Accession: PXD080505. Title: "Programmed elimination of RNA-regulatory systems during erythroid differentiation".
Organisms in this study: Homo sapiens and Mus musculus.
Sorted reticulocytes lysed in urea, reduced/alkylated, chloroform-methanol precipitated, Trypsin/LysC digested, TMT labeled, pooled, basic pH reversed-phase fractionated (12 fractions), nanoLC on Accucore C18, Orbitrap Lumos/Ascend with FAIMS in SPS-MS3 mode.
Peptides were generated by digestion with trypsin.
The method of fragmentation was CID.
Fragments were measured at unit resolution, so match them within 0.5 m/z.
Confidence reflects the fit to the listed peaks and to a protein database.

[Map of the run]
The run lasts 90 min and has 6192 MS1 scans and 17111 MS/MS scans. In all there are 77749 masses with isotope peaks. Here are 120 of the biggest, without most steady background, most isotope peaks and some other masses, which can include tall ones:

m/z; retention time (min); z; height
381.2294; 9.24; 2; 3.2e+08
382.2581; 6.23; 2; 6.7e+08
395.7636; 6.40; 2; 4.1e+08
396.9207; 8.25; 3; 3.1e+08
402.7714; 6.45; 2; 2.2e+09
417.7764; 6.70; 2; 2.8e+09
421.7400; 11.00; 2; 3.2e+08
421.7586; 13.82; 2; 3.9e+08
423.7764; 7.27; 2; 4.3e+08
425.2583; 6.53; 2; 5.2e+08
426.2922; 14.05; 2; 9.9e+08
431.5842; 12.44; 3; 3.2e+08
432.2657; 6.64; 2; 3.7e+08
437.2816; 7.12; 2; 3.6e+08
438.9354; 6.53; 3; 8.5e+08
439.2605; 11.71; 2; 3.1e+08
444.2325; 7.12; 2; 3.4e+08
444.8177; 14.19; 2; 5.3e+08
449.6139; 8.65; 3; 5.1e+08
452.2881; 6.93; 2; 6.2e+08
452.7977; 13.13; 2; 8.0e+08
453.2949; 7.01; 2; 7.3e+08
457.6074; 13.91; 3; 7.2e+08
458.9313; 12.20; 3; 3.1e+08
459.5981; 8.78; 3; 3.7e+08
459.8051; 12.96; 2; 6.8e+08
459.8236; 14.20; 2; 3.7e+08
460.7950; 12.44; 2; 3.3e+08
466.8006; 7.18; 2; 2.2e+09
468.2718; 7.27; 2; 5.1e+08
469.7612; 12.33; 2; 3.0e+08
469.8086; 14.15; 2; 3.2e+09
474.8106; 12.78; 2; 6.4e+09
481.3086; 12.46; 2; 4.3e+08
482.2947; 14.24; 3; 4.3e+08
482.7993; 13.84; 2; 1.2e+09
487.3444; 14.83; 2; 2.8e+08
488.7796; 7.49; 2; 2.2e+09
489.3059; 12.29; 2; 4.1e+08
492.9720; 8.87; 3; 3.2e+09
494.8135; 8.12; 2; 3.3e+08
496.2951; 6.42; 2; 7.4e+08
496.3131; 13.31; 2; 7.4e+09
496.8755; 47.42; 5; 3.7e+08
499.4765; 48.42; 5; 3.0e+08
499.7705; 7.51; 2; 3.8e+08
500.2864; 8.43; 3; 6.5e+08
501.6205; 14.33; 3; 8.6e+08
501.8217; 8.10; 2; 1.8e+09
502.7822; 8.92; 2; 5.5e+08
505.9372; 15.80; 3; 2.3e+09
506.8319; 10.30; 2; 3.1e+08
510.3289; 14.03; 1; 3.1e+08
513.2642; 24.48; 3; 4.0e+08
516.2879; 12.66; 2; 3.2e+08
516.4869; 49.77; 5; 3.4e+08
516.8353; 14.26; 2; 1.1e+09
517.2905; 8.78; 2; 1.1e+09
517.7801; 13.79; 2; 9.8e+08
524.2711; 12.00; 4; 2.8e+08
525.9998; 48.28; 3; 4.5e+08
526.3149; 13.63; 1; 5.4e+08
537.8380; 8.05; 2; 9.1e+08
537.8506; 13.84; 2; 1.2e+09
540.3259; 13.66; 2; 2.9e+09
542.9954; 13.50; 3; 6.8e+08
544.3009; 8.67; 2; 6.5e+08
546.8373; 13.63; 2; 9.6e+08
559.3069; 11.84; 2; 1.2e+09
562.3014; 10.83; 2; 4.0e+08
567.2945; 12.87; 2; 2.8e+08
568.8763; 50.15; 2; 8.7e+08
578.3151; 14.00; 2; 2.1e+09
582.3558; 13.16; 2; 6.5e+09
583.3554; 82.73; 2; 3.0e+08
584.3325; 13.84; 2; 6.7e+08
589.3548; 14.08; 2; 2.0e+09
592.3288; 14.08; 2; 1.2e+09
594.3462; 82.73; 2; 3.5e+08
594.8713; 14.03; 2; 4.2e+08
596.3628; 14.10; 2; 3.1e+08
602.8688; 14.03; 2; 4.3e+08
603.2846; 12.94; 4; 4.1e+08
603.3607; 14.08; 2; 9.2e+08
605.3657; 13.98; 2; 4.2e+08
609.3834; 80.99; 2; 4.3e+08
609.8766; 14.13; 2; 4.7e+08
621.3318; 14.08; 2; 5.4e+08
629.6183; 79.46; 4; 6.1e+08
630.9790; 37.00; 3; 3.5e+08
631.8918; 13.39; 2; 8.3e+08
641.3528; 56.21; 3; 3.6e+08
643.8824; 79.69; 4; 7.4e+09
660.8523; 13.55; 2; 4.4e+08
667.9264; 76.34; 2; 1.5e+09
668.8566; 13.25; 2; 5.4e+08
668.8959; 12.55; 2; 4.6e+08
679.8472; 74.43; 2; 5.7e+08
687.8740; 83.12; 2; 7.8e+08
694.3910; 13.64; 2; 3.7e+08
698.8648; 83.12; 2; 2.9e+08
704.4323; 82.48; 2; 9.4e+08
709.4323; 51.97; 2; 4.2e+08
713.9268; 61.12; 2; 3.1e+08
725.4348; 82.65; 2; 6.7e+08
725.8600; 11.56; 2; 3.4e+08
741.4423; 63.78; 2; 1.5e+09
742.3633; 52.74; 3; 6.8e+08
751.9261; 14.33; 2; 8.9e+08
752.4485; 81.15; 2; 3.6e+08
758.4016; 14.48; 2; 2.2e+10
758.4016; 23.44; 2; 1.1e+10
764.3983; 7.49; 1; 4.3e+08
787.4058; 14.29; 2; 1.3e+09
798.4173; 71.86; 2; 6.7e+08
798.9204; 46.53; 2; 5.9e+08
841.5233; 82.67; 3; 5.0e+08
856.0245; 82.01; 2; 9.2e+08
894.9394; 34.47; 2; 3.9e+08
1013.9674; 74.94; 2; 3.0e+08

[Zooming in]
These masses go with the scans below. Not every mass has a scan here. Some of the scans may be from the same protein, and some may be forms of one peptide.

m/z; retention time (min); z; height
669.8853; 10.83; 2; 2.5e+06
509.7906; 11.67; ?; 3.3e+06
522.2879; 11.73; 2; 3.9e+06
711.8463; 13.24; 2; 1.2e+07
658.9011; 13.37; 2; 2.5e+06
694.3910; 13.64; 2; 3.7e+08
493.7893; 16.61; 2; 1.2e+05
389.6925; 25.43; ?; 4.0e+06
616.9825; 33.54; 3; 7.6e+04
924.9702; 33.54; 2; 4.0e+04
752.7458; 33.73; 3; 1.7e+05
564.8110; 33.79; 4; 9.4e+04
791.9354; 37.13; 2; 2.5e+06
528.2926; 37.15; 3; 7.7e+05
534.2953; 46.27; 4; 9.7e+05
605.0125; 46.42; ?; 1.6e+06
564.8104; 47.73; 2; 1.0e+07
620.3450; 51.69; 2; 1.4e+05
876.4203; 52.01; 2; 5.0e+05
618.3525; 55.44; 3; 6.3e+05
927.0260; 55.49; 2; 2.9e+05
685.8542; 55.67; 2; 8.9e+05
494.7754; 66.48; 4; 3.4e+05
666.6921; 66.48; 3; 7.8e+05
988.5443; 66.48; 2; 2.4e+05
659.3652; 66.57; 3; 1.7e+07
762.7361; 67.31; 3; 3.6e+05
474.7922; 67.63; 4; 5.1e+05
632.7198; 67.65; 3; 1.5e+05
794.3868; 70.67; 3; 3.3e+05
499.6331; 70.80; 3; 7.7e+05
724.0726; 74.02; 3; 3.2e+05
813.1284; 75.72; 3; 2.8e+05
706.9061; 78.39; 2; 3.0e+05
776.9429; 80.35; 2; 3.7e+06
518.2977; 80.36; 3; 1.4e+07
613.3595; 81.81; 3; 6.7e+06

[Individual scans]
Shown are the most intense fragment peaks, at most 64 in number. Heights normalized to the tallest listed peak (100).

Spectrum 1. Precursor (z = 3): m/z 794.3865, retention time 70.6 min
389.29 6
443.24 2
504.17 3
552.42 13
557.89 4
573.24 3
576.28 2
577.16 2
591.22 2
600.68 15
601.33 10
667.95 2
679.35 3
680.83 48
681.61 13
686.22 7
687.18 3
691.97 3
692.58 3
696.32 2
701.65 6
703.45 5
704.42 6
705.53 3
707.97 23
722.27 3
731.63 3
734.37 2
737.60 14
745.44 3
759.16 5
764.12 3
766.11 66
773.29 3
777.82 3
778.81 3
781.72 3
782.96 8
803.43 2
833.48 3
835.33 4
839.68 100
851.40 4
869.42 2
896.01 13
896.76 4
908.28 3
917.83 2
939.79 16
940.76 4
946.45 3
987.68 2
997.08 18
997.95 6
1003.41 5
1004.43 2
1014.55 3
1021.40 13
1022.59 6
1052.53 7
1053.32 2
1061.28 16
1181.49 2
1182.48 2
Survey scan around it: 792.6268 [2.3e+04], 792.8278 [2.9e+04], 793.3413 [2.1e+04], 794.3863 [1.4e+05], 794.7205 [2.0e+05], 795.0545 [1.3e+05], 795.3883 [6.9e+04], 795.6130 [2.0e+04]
Annotated peaks: y_4+ = 734.37; y_5+ = 835.33; y_7++ = 552.42; y_8++ = 600.68; y_9++ = 680.83; y_10++ = 737.60; y_11++ = 766.11; y_12++ = 839.68; y_13++ = 896.01; y_14++ = 939.79; y_15++ = 997.08; y_16++ = 1061.28; y_16+++ = 707.97; b_3+ = 389.29; b_4+ = 504.17; b_6+ = 704.42; b_7+ = 851.40; b_9+ = 1021.40; b_10+ = 1181.49; b_7-H2O+ = 833.48; b_6+ 13C = 705.53; b_9+ 13C = 1022.59
Proposed peptide: FIQDSIFGLC[Carbamidomethyl]PHMTEDNK[TMT6plex] (0.99)
Protein: Protein disulfide-isomerase A3 (Pdia3, P27773)

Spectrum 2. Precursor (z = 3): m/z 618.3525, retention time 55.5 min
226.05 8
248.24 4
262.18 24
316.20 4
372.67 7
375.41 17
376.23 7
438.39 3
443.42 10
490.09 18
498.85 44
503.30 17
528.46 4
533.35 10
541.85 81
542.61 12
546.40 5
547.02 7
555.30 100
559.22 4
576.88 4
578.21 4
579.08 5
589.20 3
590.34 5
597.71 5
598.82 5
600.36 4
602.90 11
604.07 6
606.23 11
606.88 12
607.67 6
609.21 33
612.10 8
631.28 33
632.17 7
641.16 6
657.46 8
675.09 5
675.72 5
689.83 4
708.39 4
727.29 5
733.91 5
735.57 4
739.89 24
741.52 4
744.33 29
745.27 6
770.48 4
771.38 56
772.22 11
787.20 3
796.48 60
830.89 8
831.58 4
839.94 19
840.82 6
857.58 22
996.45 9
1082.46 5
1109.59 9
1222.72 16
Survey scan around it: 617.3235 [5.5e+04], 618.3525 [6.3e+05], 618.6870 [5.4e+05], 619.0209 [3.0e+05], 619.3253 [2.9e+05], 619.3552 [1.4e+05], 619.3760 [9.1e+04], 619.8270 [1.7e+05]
Annotated peaks: y_2+ = 262.18; y_3+ = 375.41; y_4+ = 503.30; y_5+ = 631.28; y_5++ = 316.20; y_6+ = 744.33; y_6++ = 372.67; y_7+ = 857.58; y_9++ = 541.85; y_10++ = 598.82; b_3+ = 528.46; b_4+ = 657.46; b_5+ = 771.38; b_7+ = 996.45; b_7++ = 498.85; b_8+ = 1109.59; b_8++ = 555.30; b_9+ = 1222.72; b_11++ = 739.89; b_12++ = 796.48; b_13++ = 839.94; b_8-H2O++ = 546.40; b_9-H2O++ = 602.90; y_5+ 13C = 632.17; y_6+ 13C = 745.27; b_5+ 13C = 772.22
Proposed peptide: [TMT6plex]-LGQENPQLLQQISR (0.99)
Protein: UV excision repair protein RAD23 homolog A (Rad23a, P54726)

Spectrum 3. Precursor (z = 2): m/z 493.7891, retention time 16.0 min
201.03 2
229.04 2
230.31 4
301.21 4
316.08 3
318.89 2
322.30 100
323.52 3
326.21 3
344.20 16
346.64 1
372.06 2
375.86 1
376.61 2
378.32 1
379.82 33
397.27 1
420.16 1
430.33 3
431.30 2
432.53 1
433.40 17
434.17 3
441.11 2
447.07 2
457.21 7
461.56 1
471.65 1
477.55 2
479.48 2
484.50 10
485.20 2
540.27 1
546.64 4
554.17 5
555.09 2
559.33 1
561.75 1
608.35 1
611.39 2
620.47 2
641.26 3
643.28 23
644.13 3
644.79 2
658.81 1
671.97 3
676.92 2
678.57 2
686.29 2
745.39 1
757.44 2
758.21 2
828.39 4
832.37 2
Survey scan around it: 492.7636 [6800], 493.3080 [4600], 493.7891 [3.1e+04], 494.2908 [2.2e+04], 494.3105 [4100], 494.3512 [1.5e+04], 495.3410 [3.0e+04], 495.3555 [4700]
Annotated peaks: y_2+ = 433.40; y_4+ = 643.28; y_4++ = 322.30; y_5++ = 379.82; b_2+ = 229.04; b_3+ = 344.20; b_5+ = 554.17; b_6+ = 611.39; b_3-H2O+ = 326.21; a_2+ = 201.03; a_3+ = 316.08; precursor-H2O++ = 484.50; b_5+ 13C = 555.09; y_4+ 13C = 644.13
Proposed peptide: DLDPIGK[TMT6plex] (0.98)
Protein: Programmed cell death 6-interacting protein (Pdcd6ip, Q9WU78)

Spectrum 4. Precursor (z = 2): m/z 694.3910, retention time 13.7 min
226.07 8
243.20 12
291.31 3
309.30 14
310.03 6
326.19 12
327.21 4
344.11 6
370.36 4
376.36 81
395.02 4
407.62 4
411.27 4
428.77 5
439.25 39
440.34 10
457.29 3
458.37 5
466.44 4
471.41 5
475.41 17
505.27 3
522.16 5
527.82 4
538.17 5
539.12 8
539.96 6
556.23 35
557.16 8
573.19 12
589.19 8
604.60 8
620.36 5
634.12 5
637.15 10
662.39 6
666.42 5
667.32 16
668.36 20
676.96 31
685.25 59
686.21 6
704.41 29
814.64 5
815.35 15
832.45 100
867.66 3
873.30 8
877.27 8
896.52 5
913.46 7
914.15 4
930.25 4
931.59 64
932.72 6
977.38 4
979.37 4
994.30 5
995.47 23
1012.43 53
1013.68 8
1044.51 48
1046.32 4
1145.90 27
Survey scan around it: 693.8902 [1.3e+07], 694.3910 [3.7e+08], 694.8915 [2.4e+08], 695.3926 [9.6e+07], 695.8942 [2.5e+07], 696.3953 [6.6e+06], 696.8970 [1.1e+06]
Annotated peaks: y_1+ = 376.36; y_2+ = 475.41; y_3+ = 589.19; y_4+ = 704.41; y_5+ = 832.45; y_6+ = 931.59; y_6++ = 466.44; y_7+ = 1044.51; y_8+ = 1145.90; y_8++ = 573.19; b_2+ = 243.20; b_3+ = 344.11; b_5+ = 556.23; b_9+ = 1012.43; y_2-NH3+ = 458.37; y_5-NH3+ = 815.35; b_2-NH3+ = 226.07; b_3-H2O+ = 326.19; b_4-H2O+ = 439.25; b_5-H2O+ = 538.17; b_6-H2O+ = 666.42; b_6-NH3+ = 667.32; b_8-NH3+ = 896.52; b_9-NH3+ = 995.47; precursor-H2O++ = 685.25; b_5+ 13C = 557.16; y_6+ 13C = 932.72
Proposed peptide: NQTLVQDNVK[TMT6plex] (0.99)
Protein: Aquaporin-1 (Aqp1, Q02013)

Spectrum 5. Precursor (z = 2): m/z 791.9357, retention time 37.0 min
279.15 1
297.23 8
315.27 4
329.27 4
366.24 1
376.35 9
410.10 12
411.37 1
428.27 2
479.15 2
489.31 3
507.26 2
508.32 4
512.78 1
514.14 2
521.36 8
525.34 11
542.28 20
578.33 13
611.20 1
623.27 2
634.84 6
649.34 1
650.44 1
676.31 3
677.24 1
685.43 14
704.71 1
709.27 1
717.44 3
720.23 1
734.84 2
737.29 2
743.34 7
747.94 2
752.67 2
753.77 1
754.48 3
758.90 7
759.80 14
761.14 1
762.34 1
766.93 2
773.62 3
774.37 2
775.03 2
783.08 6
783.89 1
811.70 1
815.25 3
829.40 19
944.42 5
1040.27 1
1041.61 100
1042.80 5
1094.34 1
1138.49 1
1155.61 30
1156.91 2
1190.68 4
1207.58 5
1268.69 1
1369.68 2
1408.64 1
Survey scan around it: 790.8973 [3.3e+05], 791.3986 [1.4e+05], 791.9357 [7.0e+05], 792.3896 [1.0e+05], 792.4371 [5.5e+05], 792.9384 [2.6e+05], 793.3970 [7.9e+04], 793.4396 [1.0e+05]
Annotated peaks: y_1+ = 376.35; y_2+ = 489.31; y_5+ = 829.40; y_6+ = 944.42; y_7+ = 1041.61; y_7++ = 521.36; y_8+ = 1155.61; y_8++ = 578.33; y_9++ = 634.84; y_10++ = 685.43; b_3+ = 315.27; b_4+ = 428.27; b_5+ = 542.28; b_7+ = 754.48; b_11+ = 1207.58; b_3-H2O+ = 297.23; b_4-H2O+ = 410.10; b_5-NH3+ = 525.34; b_11-NH3+ = 1190.68; precursor-H2O++ = 783.08; y_7+ 13C = 1042.80
Proposed peptide: NVTLNPDPNEIK[TMT6plex] (0.99)
Protein: Isopentenyl-diphosphate Delta-isomerase 1 (Idi1, P58044)

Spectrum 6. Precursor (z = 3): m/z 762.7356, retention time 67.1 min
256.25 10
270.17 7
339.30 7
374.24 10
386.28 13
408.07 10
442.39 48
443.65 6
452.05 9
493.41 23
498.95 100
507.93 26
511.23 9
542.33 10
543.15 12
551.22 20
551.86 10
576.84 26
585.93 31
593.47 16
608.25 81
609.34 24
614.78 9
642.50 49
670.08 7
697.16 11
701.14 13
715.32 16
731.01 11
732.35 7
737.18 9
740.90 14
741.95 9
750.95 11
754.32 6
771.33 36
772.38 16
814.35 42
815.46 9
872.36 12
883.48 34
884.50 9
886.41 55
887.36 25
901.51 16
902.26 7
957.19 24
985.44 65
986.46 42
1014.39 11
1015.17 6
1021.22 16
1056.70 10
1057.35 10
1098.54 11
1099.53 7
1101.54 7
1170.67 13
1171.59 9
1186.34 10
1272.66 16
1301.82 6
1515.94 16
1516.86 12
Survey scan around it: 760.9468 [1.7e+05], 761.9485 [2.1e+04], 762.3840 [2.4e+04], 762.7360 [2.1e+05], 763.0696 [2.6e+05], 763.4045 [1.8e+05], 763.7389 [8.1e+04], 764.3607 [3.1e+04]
Annotated peaks: y_3+ = 374.24; y_4+ = 511.23; y_4++ = 256.25; y_5+ = 608.25; y_6+ = 771.33; y_6++ = 386.28; y_7+ = 886.41; y_7++ = 443.65; y_8+ = 985.44; y_8++ = 493.41; y_9+ = 1098.54; y_10++ = 593.47; y_11+ = 1272.66; y_13++ = 737.18; y_16++ = 872.36; b_3+ = 543.15; b_5+ = 715.32; b_6+ = 814.35; b_7+ = 901.51; b_8+ = 1014.39; b_8++ = 507.93; b_9+ = 1101.54; b_9++ = 551.22; b_11+ = 1301.82; b_12++ = 701.14; b_16++ = 957.19; b_17++ = 1021.22; b_18++ = 1056.70; y_6-NH3+ = 754.32; b_7-H2O+ = 883.48; b_9-H2O++ = 542.33; b_10-H2O++ = 585.93; b_11-H2O++ = 642.50; y_5+ 13C = 609.34; y_6+ 13C = 772.38; b_6+ 13C = 815.46; b_7-H2O+ 13C = 884.50; y_7+ 13C = 887.36; y_8+ 13C = 986.46; y_9+ 13C = 1099.53
Proposed peptide: [TMT6plex]-PTDATVSLSSLVDYPHQAR (0.99)
Protein: Rho GTPase-activating protein 45 (Arhgap45, Q3TBD2)

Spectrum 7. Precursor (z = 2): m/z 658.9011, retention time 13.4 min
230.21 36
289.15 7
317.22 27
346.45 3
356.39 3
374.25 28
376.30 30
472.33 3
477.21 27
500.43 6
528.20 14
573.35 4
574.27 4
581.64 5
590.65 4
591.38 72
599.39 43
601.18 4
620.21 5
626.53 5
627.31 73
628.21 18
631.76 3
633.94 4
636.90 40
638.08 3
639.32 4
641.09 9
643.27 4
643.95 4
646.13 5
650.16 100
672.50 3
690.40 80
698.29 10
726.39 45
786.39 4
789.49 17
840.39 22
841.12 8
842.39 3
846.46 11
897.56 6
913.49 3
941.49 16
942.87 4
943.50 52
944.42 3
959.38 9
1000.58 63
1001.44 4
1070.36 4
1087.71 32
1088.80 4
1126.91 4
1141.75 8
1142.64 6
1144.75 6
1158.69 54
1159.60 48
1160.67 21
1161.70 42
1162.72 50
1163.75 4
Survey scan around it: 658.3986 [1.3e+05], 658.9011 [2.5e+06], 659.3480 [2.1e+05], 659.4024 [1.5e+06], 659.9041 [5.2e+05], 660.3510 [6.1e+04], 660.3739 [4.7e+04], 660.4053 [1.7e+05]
Annotated peaks: y_1+ = 376.30; y_2+ = 477.21; y_3+ = 591.38; y_4+ = 690.40; y_5+ = 789.49; y_6+ = 846.46; y_7+ = 943.50; y_7++ = 472.33; y_8+ = 1000.58; b_1+ = 317.22; b_2+ = 374.25; b_4+ = 528.20; b_5+ = 627.31; b_6+ = 726.39; b_7+ = 840.39; b_8+ = 941.49; y_3-H2O+ = 573.35; y_3-NH3+ = 574.27; y_4-H2O+ = 672.50; a_1+ = 289.15; a_8+ = 913.49; precursor-H2O++ = 650.16; b_5+ 13C = 628.21; y_7+ 13C = 944.42; y_8+ 13C = 1001.44
Proposed peptide: [TMT6plex]-SGPGVVNTK[TMT6plex] (0.99)
Protein: Microtubule-associated protein 1S (Map1s, Q8C052)

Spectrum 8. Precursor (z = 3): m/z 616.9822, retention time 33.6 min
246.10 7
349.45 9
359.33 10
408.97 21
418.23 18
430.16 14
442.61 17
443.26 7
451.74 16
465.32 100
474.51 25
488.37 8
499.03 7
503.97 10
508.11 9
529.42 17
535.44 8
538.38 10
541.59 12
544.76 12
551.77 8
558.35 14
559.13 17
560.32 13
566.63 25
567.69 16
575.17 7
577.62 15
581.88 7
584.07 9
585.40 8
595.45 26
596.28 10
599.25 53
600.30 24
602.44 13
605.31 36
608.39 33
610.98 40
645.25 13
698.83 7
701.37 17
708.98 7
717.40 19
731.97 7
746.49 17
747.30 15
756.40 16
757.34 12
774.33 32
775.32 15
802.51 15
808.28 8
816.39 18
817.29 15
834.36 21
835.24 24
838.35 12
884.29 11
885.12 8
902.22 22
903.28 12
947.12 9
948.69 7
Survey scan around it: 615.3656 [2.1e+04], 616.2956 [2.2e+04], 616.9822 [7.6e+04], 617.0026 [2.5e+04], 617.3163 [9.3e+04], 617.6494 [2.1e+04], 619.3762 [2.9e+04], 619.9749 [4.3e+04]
Annotated peaks: y_2+ = 246.10; y_4+ = 430.16; y_5+ = 559.13; y_7+ = 717.40; y_8+ = 774.33; y_9+ = 902.22; y_9++ = 451.74; y_11++ = 551.77; b_2+ = 488.37; b_5+ = 834.36; b_7++ = 538.38; b_8++ = 566.63; b_9++ = 595.45; b_13++ = 802.51; b_5-H2O+ = 816.39; precursor-H2O+++ = 610.98; y_8+ 13C = 775.32; y_9+ 13C = 903.28
Proposed peptide: [TMT6plex]-EEMQSLQGGTEAIAR (0.99)
Protein: Junction-mediating and -regulatory protein (Jmy, Q9QXM1)

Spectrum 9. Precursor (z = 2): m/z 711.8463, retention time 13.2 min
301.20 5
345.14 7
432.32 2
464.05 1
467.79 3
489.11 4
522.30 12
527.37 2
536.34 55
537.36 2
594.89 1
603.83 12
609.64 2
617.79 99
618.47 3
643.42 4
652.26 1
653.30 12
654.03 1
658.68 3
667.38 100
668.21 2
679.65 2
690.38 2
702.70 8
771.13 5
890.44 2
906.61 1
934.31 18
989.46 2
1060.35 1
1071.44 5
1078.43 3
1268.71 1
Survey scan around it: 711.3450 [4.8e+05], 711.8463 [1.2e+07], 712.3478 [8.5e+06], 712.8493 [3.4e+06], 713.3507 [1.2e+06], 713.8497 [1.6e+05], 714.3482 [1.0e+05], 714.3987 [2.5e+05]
Annotated peaks: y_4+ = 489.11; y_9+ = 1078.43; b_1+ = 345.14; b_4+ = 643.42; b_5+ = 771.13; b_6+ = 934.31; b_7+ = 1071.44; b_7++ = 536.34; b_8++ = 617.79; b_9++ = 667.38; precursor-H2O++ = 702.70
Proposed peptide: [TMT6plex]-DSPNQYHYVA (0.99)
Protein: Cullin-4A (Cul4a, Q3TCH7)

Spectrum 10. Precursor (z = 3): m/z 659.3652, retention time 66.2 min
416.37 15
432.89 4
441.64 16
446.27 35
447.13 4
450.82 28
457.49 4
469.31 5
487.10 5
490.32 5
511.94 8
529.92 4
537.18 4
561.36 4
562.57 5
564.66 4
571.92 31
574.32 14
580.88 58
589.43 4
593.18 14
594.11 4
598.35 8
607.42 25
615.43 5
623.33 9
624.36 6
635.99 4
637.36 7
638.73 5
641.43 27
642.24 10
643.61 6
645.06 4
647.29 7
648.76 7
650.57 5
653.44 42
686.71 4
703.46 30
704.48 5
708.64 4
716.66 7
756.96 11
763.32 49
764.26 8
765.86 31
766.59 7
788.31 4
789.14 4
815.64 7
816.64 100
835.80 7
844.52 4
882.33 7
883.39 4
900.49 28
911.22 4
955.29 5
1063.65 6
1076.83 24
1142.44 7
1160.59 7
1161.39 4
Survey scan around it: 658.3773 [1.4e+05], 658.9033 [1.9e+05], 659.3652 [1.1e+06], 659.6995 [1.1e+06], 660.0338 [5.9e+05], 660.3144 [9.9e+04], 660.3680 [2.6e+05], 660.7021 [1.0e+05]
Annotated peaks: y_4+ = 446.27; y_7+ = 763.32; y_8+ = 900.49; y_8++ = 450.82; y_9+ = 1063.65; y_10+ = 1160.59; y_10++ = 580.88; y_11++ = 637.36; b_2+ = 490.32; b_3+ = 589.43; b_5+ = 703.46; b_6+ = 816.64; b_8+ = 1076.83; b_9++ = 607.42; b_11++ = 708.64; b_12++ = 765.86; y_10-H2O++ = 571.92; b_9-H2O++ = 598.35; b_12-H2O++ = 756.96; precursor-H2O+++ = 653.44; y_4+ 13C = 447.13; b_5+ 13C = 704.48; y_7+ 13C = 764.26; y_10+ 13C = 1161.39
Proposed peptide: [TMT6plex]-IFVGGLPYHTTDASLR (0.99)
Protein: RNA-binding protein 38 (Rbm38, Q62176) (or a close relative)

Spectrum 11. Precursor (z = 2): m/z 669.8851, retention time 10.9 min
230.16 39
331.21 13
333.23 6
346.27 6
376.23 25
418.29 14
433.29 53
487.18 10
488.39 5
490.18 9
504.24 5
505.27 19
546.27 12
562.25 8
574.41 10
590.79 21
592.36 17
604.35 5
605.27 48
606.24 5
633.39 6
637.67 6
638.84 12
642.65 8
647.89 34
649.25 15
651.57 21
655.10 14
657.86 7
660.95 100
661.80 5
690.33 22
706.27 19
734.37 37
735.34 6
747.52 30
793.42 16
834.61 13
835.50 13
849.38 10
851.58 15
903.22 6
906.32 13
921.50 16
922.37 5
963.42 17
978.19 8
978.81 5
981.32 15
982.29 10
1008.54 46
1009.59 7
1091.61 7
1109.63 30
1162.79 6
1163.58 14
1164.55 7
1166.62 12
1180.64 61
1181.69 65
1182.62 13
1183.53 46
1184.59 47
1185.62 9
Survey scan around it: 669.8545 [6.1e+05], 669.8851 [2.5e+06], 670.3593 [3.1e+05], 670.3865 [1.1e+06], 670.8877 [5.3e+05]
Annotated peaks: y_1+ = 376.23; y_2+ = 433.29; y_3+ = 546.27; y_4+ = 633.39; y_5+ = 690.33; y_6+ = 747.52; y_7+ = 834.61; y_8+ = 921.50; y_9+ = 1008.54; b_1+ = 331.21; b_2+ = 418.29; b_3+ = 505.27; b_4+ = 592.36; b_5+ = 649.25; b_6+ = 706.27; b_7+ = 793.42; b_8+ = 906.32; b_9+ = 963.42; b_3-H2O+ = 487.18; b_4-H2O+ = 574.41; precursor-H2O++ = 660.95; y_8+ 13C = 922.37; y_9+ 13C = 1009.59
Proposed peptide: [TMT6plex]-TSSSGGSLGK[TMT6plex] (0.99)
Protein: SAM domain-containing protein SAMSN-1 (Samsn1, P57725)

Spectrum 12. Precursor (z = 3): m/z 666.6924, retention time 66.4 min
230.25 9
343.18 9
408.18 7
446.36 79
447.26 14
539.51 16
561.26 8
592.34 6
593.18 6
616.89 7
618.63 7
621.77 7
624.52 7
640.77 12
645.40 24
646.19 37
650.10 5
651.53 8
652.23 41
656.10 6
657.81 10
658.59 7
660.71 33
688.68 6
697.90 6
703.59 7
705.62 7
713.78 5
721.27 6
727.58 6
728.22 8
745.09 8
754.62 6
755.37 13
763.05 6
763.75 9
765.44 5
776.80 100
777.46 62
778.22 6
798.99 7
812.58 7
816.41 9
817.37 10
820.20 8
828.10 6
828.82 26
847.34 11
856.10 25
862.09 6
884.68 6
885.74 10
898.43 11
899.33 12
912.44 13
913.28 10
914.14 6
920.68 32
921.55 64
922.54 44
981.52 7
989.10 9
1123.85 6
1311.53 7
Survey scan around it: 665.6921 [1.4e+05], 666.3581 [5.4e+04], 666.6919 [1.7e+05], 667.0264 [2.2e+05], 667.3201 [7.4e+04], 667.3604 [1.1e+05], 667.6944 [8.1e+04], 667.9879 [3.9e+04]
Relative to scan 10, this peptide measures about 21.98 Da heavier. The peaks in common include that scan's b_6+ and y_4+. Shifted by that mass, divided by the ion's charge: that scan's b_12++ to 776.80.
Annotated peaks: y_4+ = 446.36; y_13++ = 705.62; y_14++ = 755.37; y_15++ = 828.82; b_1+ = 343.18; b_4+ = 646.19; b_6+ = 816.41; b_10++ = 657.81; b_12++ = 776.80; b_13++ = 812.58; b_14++ = 856.10; b_15++ = 912.44; a_3+ = 561.26; b_14-H2O++ or b_14-NH3++ = 847.34; precursor-H2O+++ = 660.71; y_4+ 13C = 447.26
Proposed peptide: [TMT6plex]-IFVGGLPYHTTDASLR and a sodium ion in place of a proton (+21.982 Da), position not fixed by the fragments (0.90)
Protein: RNA-binding protein 38 (Rbm38, Q62176) (or a close relative)

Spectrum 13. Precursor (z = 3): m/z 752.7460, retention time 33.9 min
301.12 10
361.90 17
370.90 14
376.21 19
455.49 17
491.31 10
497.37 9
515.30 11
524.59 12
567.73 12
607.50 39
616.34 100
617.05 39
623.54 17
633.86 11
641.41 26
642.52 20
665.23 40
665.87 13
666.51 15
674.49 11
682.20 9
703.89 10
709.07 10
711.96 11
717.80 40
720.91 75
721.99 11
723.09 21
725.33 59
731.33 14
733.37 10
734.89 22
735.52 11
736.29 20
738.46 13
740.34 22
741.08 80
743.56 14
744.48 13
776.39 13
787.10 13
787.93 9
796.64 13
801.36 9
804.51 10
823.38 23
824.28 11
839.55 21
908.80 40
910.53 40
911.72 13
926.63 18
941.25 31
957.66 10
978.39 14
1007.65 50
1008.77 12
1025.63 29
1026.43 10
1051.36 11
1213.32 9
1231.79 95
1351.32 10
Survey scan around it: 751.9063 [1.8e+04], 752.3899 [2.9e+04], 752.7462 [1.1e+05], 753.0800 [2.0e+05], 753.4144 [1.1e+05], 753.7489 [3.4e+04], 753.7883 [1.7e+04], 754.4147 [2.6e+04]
Annotated peaks: y_1+ = 376.21; y_2+ = 491.31; y_4+ = 665.23; y_5+ = 736.29; y_6+ = 823.38; y_7+ = 910.53; y_9++ = 567.73; y_10+ = 1231.79; y_10++ = 616.34; y_11++ = 665.87; y_18++ = 978.39; b_1+ = 301.12; b_3+ = 497.37; b_5+ = 641.41; b_6+ = 740.34; b_7+ = 839.55; b_8+ = 926.63; b_9+ = 1025.63; b_13++ = 717.80; b_15++ = 796.64; b_18++ = 941.25; y_10-H2O++ = 607.50; b_9-H2O+ = 1007.65; y_6+ 13C = 824.28; y_7+ 13C = 911.72; b_9-H2O+ 13C = 1008.77
Proposed peptide: [TMT6plex]-APVGSVVSVPSHSSASSDK[TMT6plex] (0.99)
Protein: Arf-GAP domain and FG repeat-containing protein 1 (Agfg1, Q8K2K6)

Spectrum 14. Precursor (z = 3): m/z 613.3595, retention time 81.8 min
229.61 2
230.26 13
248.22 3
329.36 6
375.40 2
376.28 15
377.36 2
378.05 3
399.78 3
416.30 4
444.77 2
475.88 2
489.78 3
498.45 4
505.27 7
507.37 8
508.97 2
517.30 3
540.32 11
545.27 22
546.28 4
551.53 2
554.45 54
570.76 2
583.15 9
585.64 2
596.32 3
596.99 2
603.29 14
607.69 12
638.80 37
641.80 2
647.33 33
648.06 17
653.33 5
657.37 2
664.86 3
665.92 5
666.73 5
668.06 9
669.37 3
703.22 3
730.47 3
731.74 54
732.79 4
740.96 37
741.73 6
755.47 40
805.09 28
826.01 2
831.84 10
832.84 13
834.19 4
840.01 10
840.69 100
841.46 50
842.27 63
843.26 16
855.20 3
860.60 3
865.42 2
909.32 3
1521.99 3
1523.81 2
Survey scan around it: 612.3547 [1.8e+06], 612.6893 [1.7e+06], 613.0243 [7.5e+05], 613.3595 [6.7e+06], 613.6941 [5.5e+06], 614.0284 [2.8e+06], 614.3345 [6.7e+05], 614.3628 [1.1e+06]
Annotated peaks: y_1+ = 376.28; y_2+ = 505.27; y_6++ = 498.45; y_8++ = 583.15; y_9++ = 647.33; y_11++ = 755.47; b_2+ = 416.30; b_3+ = 545.27; b_5+ = 730.47; b_8++ = 554.45; b_11++ = 731.74; y_5-NH3+ = 865.42; a_3+ = 517.30; y_9-H2O++ or y_9-NH3++ = 638.80; precursor-H2O+++ = 607.69; y_1+ 13C = 377.36; b_3+ 13C = 546.28
Proposed peptide: [TMT6plex]-VSEQGLIEILEK[TMT6plex] with a sodium ion in place of a proton (+21.982 Da); the site is not settled (0.90)
Protein: Programmed cell death protein 5 (Pdcd5, P56812)

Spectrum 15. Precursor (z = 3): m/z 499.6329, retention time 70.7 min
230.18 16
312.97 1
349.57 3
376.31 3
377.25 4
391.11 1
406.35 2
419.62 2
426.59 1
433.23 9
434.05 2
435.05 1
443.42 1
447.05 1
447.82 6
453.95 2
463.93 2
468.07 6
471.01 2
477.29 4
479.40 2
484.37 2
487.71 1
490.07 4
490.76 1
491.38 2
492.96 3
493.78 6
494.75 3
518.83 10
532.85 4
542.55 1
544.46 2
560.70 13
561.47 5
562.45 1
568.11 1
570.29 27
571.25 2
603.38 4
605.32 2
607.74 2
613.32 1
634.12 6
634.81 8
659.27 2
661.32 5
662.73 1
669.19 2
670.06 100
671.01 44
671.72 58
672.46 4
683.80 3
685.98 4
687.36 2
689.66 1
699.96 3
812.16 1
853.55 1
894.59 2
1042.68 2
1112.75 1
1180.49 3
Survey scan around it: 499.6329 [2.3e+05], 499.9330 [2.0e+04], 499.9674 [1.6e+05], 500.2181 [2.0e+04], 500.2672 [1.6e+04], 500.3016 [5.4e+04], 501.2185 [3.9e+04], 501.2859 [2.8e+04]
Annotated peaks: y_1+ = 376.31; y_2+ = 433.23; y_4++ = 349.57; y_6++ = 447.82; y_8++ = 560.70; b_1+ = 377.25; b_3+ = 603.38; b_7++ = 532.85; y_2+ 13C = 434.05
Proposed peptide: [TMT6plex]-FILPVNEGK[TMT6plex] with a sodium ion in place of a proton (+21.982 Da) (unlocalised) (0.40)
Protein: Ribosome maturation protein SBDS (Sbds, P70122), if the peptide is right

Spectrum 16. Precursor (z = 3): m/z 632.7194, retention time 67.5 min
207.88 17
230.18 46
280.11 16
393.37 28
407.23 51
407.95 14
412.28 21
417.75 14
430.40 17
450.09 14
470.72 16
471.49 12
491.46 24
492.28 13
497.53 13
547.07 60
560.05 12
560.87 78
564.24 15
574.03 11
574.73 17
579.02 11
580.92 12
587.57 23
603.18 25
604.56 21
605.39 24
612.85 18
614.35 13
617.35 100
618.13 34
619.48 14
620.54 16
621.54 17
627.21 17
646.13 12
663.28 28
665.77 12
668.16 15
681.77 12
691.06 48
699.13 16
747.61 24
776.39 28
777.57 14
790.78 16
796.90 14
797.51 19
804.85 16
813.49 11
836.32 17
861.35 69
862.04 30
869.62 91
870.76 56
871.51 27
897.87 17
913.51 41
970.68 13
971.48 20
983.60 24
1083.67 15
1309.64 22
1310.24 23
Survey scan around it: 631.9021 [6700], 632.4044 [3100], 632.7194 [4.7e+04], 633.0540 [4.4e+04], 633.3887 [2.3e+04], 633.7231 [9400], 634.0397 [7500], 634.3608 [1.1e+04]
Annotated peaks: y_5+ = 663.28; y_6+ = 776.39; y_7+ = 913.51; y_9+ = 1083.67; y_11+ = 1309.64; b_3+ = 813.49; b_3++ = 407.23; b_5+ = 983.60; b_6++ = 560.87; b_7++ = 617.35; b_8++ = 691.06; b_9++ = 747.61; b_11++ = 861.35; y_6+ 13C = 777.57
Proposed peptide: [TMT6plex]-K[TMT6plex]PEIGHIFLLDR (0.99)
Protein: Vacuolar protein sorting-associated protein 33B (Vps33b, P59016)

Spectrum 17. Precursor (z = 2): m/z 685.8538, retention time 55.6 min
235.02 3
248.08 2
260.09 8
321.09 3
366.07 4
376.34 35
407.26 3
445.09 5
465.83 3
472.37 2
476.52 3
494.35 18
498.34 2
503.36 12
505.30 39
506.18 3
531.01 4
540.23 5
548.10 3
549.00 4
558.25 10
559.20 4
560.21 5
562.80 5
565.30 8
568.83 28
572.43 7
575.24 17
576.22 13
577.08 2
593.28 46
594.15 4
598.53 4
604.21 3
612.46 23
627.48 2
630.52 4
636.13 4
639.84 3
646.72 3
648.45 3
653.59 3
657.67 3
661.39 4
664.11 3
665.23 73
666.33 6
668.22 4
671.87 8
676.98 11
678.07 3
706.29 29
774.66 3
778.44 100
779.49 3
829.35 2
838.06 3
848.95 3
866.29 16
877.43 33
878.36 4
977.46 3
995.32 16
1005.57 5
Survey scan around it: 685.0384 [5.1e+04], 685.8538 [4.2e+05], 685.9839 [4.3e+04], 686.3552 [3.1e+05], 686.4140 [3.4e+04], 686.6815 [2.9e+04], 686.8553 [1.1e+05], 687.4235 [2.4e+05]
Annotated peaks: y_1+ = 376.34; y_2+ = 505.30; y_3+ = 665.23; y_4+ = 778.44; y_5+ = 877.43; y_6+ = 1005.57; y_6++ = 503.36; y_7++ = 568.83; b_2+ = 235.02; b_3+ = 366.07; b_5+ = 593.28; b_6+ = 706.29; b_7+ = 866.29; b_8+ = 995.32; b_5-H2O+ = 575.24; b_8-H2O+ = 977.46; b_4+ or y_6-H2O++ = 494.35; precursor-H2O++ = 676.98; y_2+ 13C = 506.18; b_5+ 13C = 594.15; y_3+ 13C = 666.33; y_4+ 13C = 779.49; y_5+ 13C = 878.36
Proposed peptide: SFMQVLC[Carbamidomethyl]EK[TMT6plex] (0.99)
Protein: Tubulin-specific chaperone cofactor E-like protein (Tbcel, Q8C5W3)

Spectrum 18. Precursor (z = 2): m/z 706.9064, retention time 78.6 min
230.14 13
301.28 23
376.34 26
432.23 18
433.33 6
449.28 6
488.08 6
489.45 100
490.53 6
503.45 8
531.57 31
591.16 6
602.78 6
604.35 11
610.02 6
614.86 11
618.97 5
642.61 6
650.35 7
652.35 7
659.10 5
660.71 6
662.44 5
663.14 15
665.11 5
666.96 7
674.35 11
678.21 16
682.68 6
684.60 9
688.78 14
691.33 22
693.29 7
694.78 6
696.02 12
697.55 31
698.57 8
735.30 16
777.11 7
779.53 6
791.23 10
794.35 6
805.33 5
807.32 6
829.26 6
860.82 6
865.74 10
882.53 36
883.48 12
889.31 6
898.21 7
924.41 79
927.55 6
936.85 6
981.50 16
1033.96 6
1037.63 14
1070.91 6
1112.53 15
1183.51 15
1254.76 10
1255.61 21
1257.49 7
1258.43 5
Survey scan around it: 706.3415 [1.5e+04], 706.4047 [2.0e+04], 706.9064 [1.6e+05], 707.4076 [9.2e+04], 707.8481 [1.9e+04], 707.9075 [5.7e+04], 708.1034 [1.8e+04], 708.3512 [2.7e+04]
Annotated peaks: y_1+ = 376.34; y_2+ = 489.45; y_3+ = 604.35; y_4+ = 735.30; y_5+ = 882.53; y_6+ = 981.50; y_7+ = 1112.53; b_1+ = 301.28; b_2+ = 432.23; b_3+ = 531.57; b_4+ = 678.21; b_6+ = 924.41; b_7+ = 1037.63; b_5-H2O+ = 791.23; a_3+ = 503.45; a_4+ = 650.35; precursor-H2O++ = 697.55; b_2+ 13C = 433.33; y_2+ 13C = 490.53; y_5+ 13C = 883.48
Proposed peptide: [TMT6plex]-AMVFMDIK[TMT6plex] (0.99)
Protein: Intermembrane lipid transfer protein VPS13A (Vps13a, Q5H8C4)

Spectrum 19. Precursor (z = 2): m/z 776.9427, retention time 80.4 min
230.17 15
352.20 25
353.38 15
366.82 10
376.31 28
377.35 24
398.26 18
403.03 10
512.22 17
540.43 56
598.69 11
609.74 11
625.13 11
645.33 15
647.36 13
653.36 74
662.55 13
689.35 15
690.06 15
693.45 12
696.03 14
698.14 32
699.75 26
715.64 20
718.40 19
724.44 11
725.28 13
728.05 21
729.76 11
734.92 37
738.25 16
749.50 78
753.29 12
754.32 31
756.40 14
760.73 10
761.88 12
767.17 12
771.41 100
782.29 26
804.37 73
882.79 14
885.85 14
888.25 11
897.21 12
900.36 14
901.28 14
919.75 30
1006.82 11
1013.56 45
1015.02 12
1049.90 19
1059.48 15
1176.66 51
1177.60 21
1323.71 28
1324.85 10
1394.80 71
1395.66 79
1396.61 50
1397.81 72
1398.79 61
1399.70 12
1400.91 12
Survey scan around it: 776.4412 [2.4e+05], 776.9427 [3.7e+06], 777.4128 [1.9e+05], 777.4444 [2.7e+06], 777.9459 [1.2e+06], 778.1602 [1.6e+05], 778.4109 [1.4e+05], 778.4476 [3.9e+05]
Annotated peaks: y_1+ = 376.31; y_4+ = 749.50; y_6+ = 1013.56; y_7+ = 1176.66; b_2+ = 540.43; b_3+ = 653.36; b_4+ = 804.37
Proposed peptide: [TMT6plex]-FYLEPYLK[TMT6plex], carrying a sodium ion in place of a proton (+21.982 Da) at an undetermined site (0.90)
Protein: Cytochrome b-c1 complex subunit 7 (Uqcrb, Q9D855)

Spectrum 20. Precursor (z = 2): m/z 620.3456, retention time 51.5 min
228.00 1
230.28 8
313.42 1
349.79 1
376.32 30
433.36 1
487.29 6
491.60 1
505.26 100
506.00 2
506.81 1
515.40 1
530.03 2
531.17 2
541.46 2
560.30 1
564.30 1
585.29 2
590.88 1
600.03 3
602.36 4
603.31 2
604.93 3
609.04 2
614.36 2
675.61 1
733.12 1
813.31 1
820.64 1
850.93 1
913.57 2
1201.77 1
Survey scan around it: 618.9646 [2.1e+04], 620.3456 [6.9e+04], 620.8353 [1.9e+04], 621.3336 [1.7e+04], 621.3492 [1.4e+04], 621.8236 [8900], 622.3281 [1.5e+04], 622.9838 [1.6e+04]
Annotated peaks: none
Proposed peptide: not identified

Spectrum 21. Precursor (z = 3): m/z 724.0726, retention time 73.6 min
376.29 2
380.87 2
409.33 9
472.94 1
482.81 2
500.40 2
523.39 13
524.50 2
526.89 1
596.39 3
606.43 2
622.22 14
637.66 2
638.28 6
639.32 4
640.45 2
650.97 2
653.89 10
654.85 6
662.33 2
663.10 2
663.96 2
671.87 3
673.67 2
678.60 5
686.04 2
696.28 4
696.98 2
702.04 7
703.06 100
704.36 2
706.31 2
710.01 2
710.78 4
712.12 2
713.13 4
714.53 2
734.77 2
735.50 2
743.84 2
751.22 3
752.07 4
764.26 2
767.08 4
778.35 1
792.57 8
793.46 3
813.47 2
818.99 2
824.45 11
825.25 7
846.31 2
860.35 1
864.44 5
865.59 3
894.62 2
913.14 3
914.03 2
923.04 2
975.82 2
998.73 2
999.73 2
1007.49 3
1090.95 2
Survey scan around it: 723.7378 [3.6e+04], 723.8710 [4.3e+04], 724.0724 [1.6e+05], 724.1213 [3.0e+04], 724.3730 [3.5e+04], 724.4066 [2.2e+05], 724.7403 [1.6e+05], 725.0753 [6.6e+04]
Annotated peaks: y_2+ = 523.39; y_3+ = 638.28; y_5+ = 864.44; b_3++ = 409.33; b_4++ = 482.81; b_6++ = 596.39; b_7++ = 653.89; b_9++ = 767.08; b_10++ = 824.45; y_2+ 13C = 524.50; y_5+ 13C = 865.59
Proposed peptide: [TMT6plex]-DK[TMT6plex]DM[Oxidation]VQDLLDFK[TMT6plex] (0.99)
Protein: Cullin-4A (Cul4a, Q3TCH7)

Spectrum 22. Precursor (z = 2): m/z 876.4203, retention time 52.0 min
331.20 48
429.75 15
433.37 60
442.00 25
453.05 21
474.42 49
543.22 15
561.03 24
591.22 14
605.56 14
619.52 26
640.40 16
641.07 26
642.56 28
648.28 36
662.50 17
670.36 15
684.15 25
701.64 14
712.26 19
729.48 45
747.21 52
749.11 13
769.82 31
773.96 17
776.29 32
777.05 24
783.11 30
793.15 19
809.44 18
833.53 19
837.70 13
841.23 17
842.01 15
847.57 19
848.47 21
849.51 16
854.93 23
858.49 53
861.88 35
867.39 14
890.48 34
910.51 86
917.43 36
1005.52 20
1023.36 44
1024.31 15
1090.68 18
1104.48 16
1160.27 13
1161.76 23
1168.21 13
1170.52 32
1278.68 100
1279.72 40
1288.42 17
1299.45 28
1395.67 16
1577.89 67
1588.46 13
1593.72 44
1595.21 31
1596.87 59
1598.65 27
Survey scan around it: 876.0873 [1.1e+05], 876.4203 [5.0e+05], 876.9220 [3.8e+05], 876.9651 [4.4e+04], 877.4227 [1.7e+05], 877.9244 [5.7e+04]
Annotated peaks: y_3+ = 453.05; y_5+ = 729.48; y_7+ = 1005.52; y_8+ = 1104.48; y_10+ = 1278.68; b_2+ = 474.42; b_4+ = 648.28; b_5+ = 747.21; b_6+ = 910.51; b_7+ = 1023.36; b_8+ = 1170.52; b_9+ = 1299.45; b_11+ = 1577.89; y_5-NH3+ = 712.26; b_3-H2O+ = 543.22; a_1+ = 331.20; precursor-H2O++ = 867.39; b_7+ 13C = 1024.31; y_10+ 13C = 1279.72
Proposed peptide: [TMT6plex]-EDSSVYIFEYDR (0.99)
Protein: EEF1A lysine methyltransferase 1 (Eef1akmt1, Q9CY45)

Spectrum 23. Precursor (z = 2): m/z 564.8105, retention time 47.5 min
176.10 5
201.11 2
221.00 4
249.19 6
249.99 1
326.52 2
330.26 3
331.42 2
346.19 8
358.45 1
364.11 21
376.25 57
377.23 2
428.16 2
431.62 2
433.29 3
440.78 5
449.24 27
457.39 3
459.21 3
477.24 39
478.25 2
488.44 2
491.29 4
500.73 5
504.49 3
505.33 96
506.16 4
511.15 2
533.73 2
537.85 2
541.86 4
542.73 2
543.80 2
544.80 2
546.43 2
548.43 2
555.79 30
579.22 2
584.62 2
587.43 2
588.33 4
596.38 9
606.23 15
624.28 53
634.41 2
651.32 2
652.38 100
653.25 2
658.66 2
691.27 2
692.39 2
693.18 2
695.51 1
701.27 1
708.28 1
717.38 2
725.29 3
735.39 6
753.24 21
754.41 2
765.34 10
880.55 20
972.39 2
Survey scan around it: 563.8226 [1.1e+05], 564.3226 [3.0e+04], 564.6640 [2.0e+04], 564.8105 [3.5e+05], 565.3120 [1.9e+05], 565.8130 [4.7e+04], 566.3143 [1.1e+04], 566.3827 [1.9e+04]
Annotated peaks: y_1+ = 376.25; y_2+ = 505.33; y_3+ = 652.38; y_4+ = 765.34; y_5+ = 880.55; y_5++ = 440.78; y_6++ = 491.29; b_2+ = 249.19; b_3+ = 364.11; b_4+ = 477.24; b_5+ = 624.28; b_6+ = 753.24; y_3-H2O+ = 634.41; b_3-H2O+ = 346.19; b_4-H2O+ = 459.21; b_5-H2O+ = 606.23; b_6-H2O+ = 735.39; a_4+ = 449.24; a_5+ = 596.38; a_6+ = 725.29; precursor-H2O++ = 555.79; y_1+ 13C = 377.23; b_4+ 13C = 478.25; y_2+ 13C = 506.16; y_3+ 13C = 653.25; b_6+ 13C = 754.41
Proposed peptide: FTDLFEK[TMT6plex] (0.99)
Protein: Programmed cell death 6-interacting protein (Pdcd6ip, Q9WU78) (or a close relative)

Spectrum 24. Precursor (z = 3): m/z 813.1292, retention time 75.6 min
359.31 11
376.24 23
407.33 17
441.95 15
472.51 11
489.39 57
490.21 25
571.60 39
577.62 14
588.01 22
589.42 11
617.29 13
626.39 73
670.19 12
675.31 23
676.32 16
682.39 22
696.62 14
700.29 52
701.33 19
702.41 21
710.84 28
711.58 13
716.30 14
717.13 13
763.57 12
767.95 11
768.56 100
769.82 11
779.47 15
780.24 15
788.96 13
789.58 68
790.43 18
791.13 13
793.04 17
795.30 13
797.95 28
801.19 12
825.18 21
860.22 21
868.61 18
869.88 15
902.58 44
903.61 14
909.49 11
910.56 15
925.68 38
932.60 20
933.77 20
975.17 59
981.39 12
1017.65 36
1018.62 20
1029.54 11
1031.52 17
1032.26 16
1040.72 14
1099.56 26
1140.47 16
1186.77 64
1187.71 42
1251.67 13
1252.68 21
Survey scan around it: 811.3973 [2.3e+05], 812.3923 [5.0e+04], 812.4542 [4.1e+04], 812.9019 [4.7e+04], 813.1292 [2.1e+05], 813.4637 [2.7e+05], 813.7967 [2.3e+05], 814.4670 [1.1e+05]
Annotated peaks: y_1+ = 376.24; y_2+ = 489.39; y_4+ = 702.41; y_5+ = 789.58; y_6+ = 902.58; y_7+ = 1017.65; y_9+ = 1251.67; y_9++ = 626.39; y_10++ = 670.19; y_12++ = 769.82; y_14++ = 869.88; b_3+ = 571.60; b_4+ = 700.29; b_8+ = 1099.56; b_9+ = 1186.77; b_11++ = 710.84; b_12++ = 768.56; b_13++ = 825.18; b_14++ = 868.61; b_15++ = 925.68; b_16++ = 975.17; b_4-H2O+ = 682.39; b_1+ or y_1-NH3+ = 359.31; y_2+ 13C = 490.21; b_4+ 13C = 701.33; y_5+ 13C = 790.43; y_6+ 13C = 903.61; y_7+ 13C = 1018.62; b_9+ 13C = 1187.71
Proposed peptide: [TMT6plex]-ELVELSQASPHDISNVLK[TMT6plex] (0.99)
Protein: Rho GTPase-activating protein 45 (Arhgap45, Q3TBD2)

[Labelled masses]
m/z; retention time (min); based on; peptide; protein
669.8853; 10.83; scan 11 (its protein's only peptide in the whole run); [TMT6plex]-TSSSGGSLGK[TMT6plex]; Samsn1 (rests on one peptide)
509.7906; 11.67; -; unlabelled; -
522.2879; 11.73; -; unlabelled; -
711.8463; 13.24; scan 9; [TMT6plex]-DSPNQYHYVA; Cul4a
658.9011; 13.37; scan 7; [TMT6plex]-SGPGVVNTK[TMT6plex]; Map1s
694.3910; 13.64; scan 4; NQTLVQDNVK[TMT6plex]; Aqp1
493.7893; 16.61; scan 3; DLDPIGK[TMT6plex]; Pdcd6ip
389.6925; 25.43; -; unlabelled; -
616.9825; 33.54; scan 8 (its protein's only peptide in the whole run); [TMT6plex]-EEMQSLQGGTEAIAR; Jmy (rests on one peptide)
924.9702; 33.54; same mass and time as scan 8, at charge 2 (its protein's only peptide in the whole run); [TMT6plex]-EEMQSLQGGTEAIAR; Jmy (rests on one peptide)
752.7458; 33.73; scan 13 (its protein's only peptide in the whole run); [TMT6plex]-APVGSVVSVPSHSSASSDK[TMT6plex]; Agfg1 (rests on one peptide)
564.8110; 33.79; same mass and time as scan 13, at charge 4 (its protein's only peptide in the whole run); [TMT6plex]-APVGSVVSVPSHSSASSDK[TMT6plex]; Agfg1 (rests on one peptide)
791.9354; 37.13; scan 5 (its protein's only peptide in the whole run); NVTLNPDPNEIK[TMT6plex]; Idi1 (rests on one peptide)
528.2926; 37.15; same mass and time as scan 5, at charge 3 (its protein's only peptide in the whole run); NVTLNPDPNEIK[TMT6plex]; Idi1 (rests on one peptide)
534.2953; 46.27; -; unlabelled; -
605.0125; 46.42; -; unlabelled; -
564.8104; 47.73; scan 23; FTDLFEK[TMT6plex]; Pdcd6ip (or a close relative)
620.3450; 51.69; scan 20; unlabelled; -
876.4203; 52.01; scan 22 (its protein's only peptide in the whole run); [TMT6plex]-EDSSVYIFEYDR; Eef1akmt1 (rests on one peptide)
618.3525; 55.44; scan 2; [TMT6plex]-LGQENPQLLQQISR; Rad23a
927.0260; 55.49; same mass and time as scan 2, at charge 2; [TMT6plex]-LGQENPQLLQQISR; Rad23a
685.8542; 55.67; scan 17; SFMQVLC[Carbamidomethyl]EK[TMT6plex]; Tbcel
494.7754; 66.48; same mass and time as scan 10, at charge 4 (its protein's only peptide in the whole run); [TMT6plex]-IFVGGLPYHTTDASLR; Rbm38 (or a close relative) (rests on one peptide)
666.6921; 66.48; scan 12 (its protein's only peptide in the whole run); [TMT6plex]-IFVGGLPYHTTDASLR + a sodium ion in place of a proton (+21.982 Da) (site open); Rbm38 (or a close relative) (rests on one peptide)
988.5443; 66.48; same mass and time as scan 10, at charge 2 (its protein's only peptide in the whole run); [TMT6plex]-IFVGGLPYHTTDASLR; Rbm38 (or a close relative) (rests on one peptide)
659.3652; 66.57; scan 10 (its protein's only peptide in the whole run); [TMT6plex]-IFVGGLPYHTTDASLR; Rbm38 (or a close relative) (rests on one peptide)
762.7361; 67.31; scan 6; [TMT6plex]-PTDATVSLSSLVDYPHQAR; Arhgap45
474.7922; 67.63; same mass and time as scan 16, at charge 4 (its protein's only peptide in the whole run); [TMT6plex]-K[TMT6plex]PEIGHIFLLDR; Vps33b (rests on one peptide)
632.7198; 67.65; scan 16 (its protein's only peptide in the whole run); [TMT6plex]-K[TMT6plex]PEIGHIFLLDR; Vps33b (rests on one peptide)
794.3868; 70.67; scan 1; FIQDSIFGLC[Carbamidomethyl]PHMTEDNK[TMT6plex]; Pdia3
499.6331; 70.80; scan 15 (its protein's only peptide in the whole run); [TMT6plex]-FILPVNEGK[TMT6plex] and a sodium ion in place of a proton (+21.982 Da), position not fixed by the fragments (only a guess); Sbds, if the peptide is right (rests on one peptide)
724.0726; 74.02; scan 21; [TMT6plex]-DK[TMT6plex]DM[Oxidation]VQDLLDFK[TMT6plex]; Cul4a
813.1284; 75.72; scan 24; [TMT6plex]-ELVELSQASPHDISNVLK[TMT6plex]; Arhgap45
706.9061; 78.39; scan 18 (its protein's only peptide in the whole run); [TMT6plex]-AMVFMDIK[TMT6plex]; Vps13a (rests on one peptide)
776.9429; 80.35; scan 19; [TMT6plex]-FYLEPYLK[TMT6plex], carrying a sodium ion in place of a proton (+21.982 Da) at an undetermined site; Uqcrb
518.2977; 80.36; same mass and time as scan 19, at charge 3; [TMT6plex]-FYLEPYLK[TMT6plex], carrying a sodium ion in place of a proton (+21.982 Da) at an undetermined site; Uqcrb
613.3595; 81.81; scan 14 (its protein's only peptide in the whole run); [TMT6plex]-VSEQGLIEILEK[TMT6plex] with a sodium ion in place of a proton (+21.982 Da) (unlocalised); Pdcd5 (rests on one peptide)

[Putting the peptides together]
- Scans 3 and 23: 2 peptides of Programmed cell death 6-interacting protein (Pdcd6ip, Q9WU78). These scans cover residues 328-334 and 351-357 of its 869 residues. 1 of the peptides could also come from a close relative.
- Scans 6 and 24: 2 peptides of Rho GTPase-activating protein 45 (Arhgap45, Q3TBD2). These scans cover residues 814-831 and 940-958 of its 1116 residues.
- Scans 9 and 21: 2 peptides of Cullin-4A (Cul4a, Q3TCH7). These scans cover residues 358-369 and 750-759 of its 759 residues.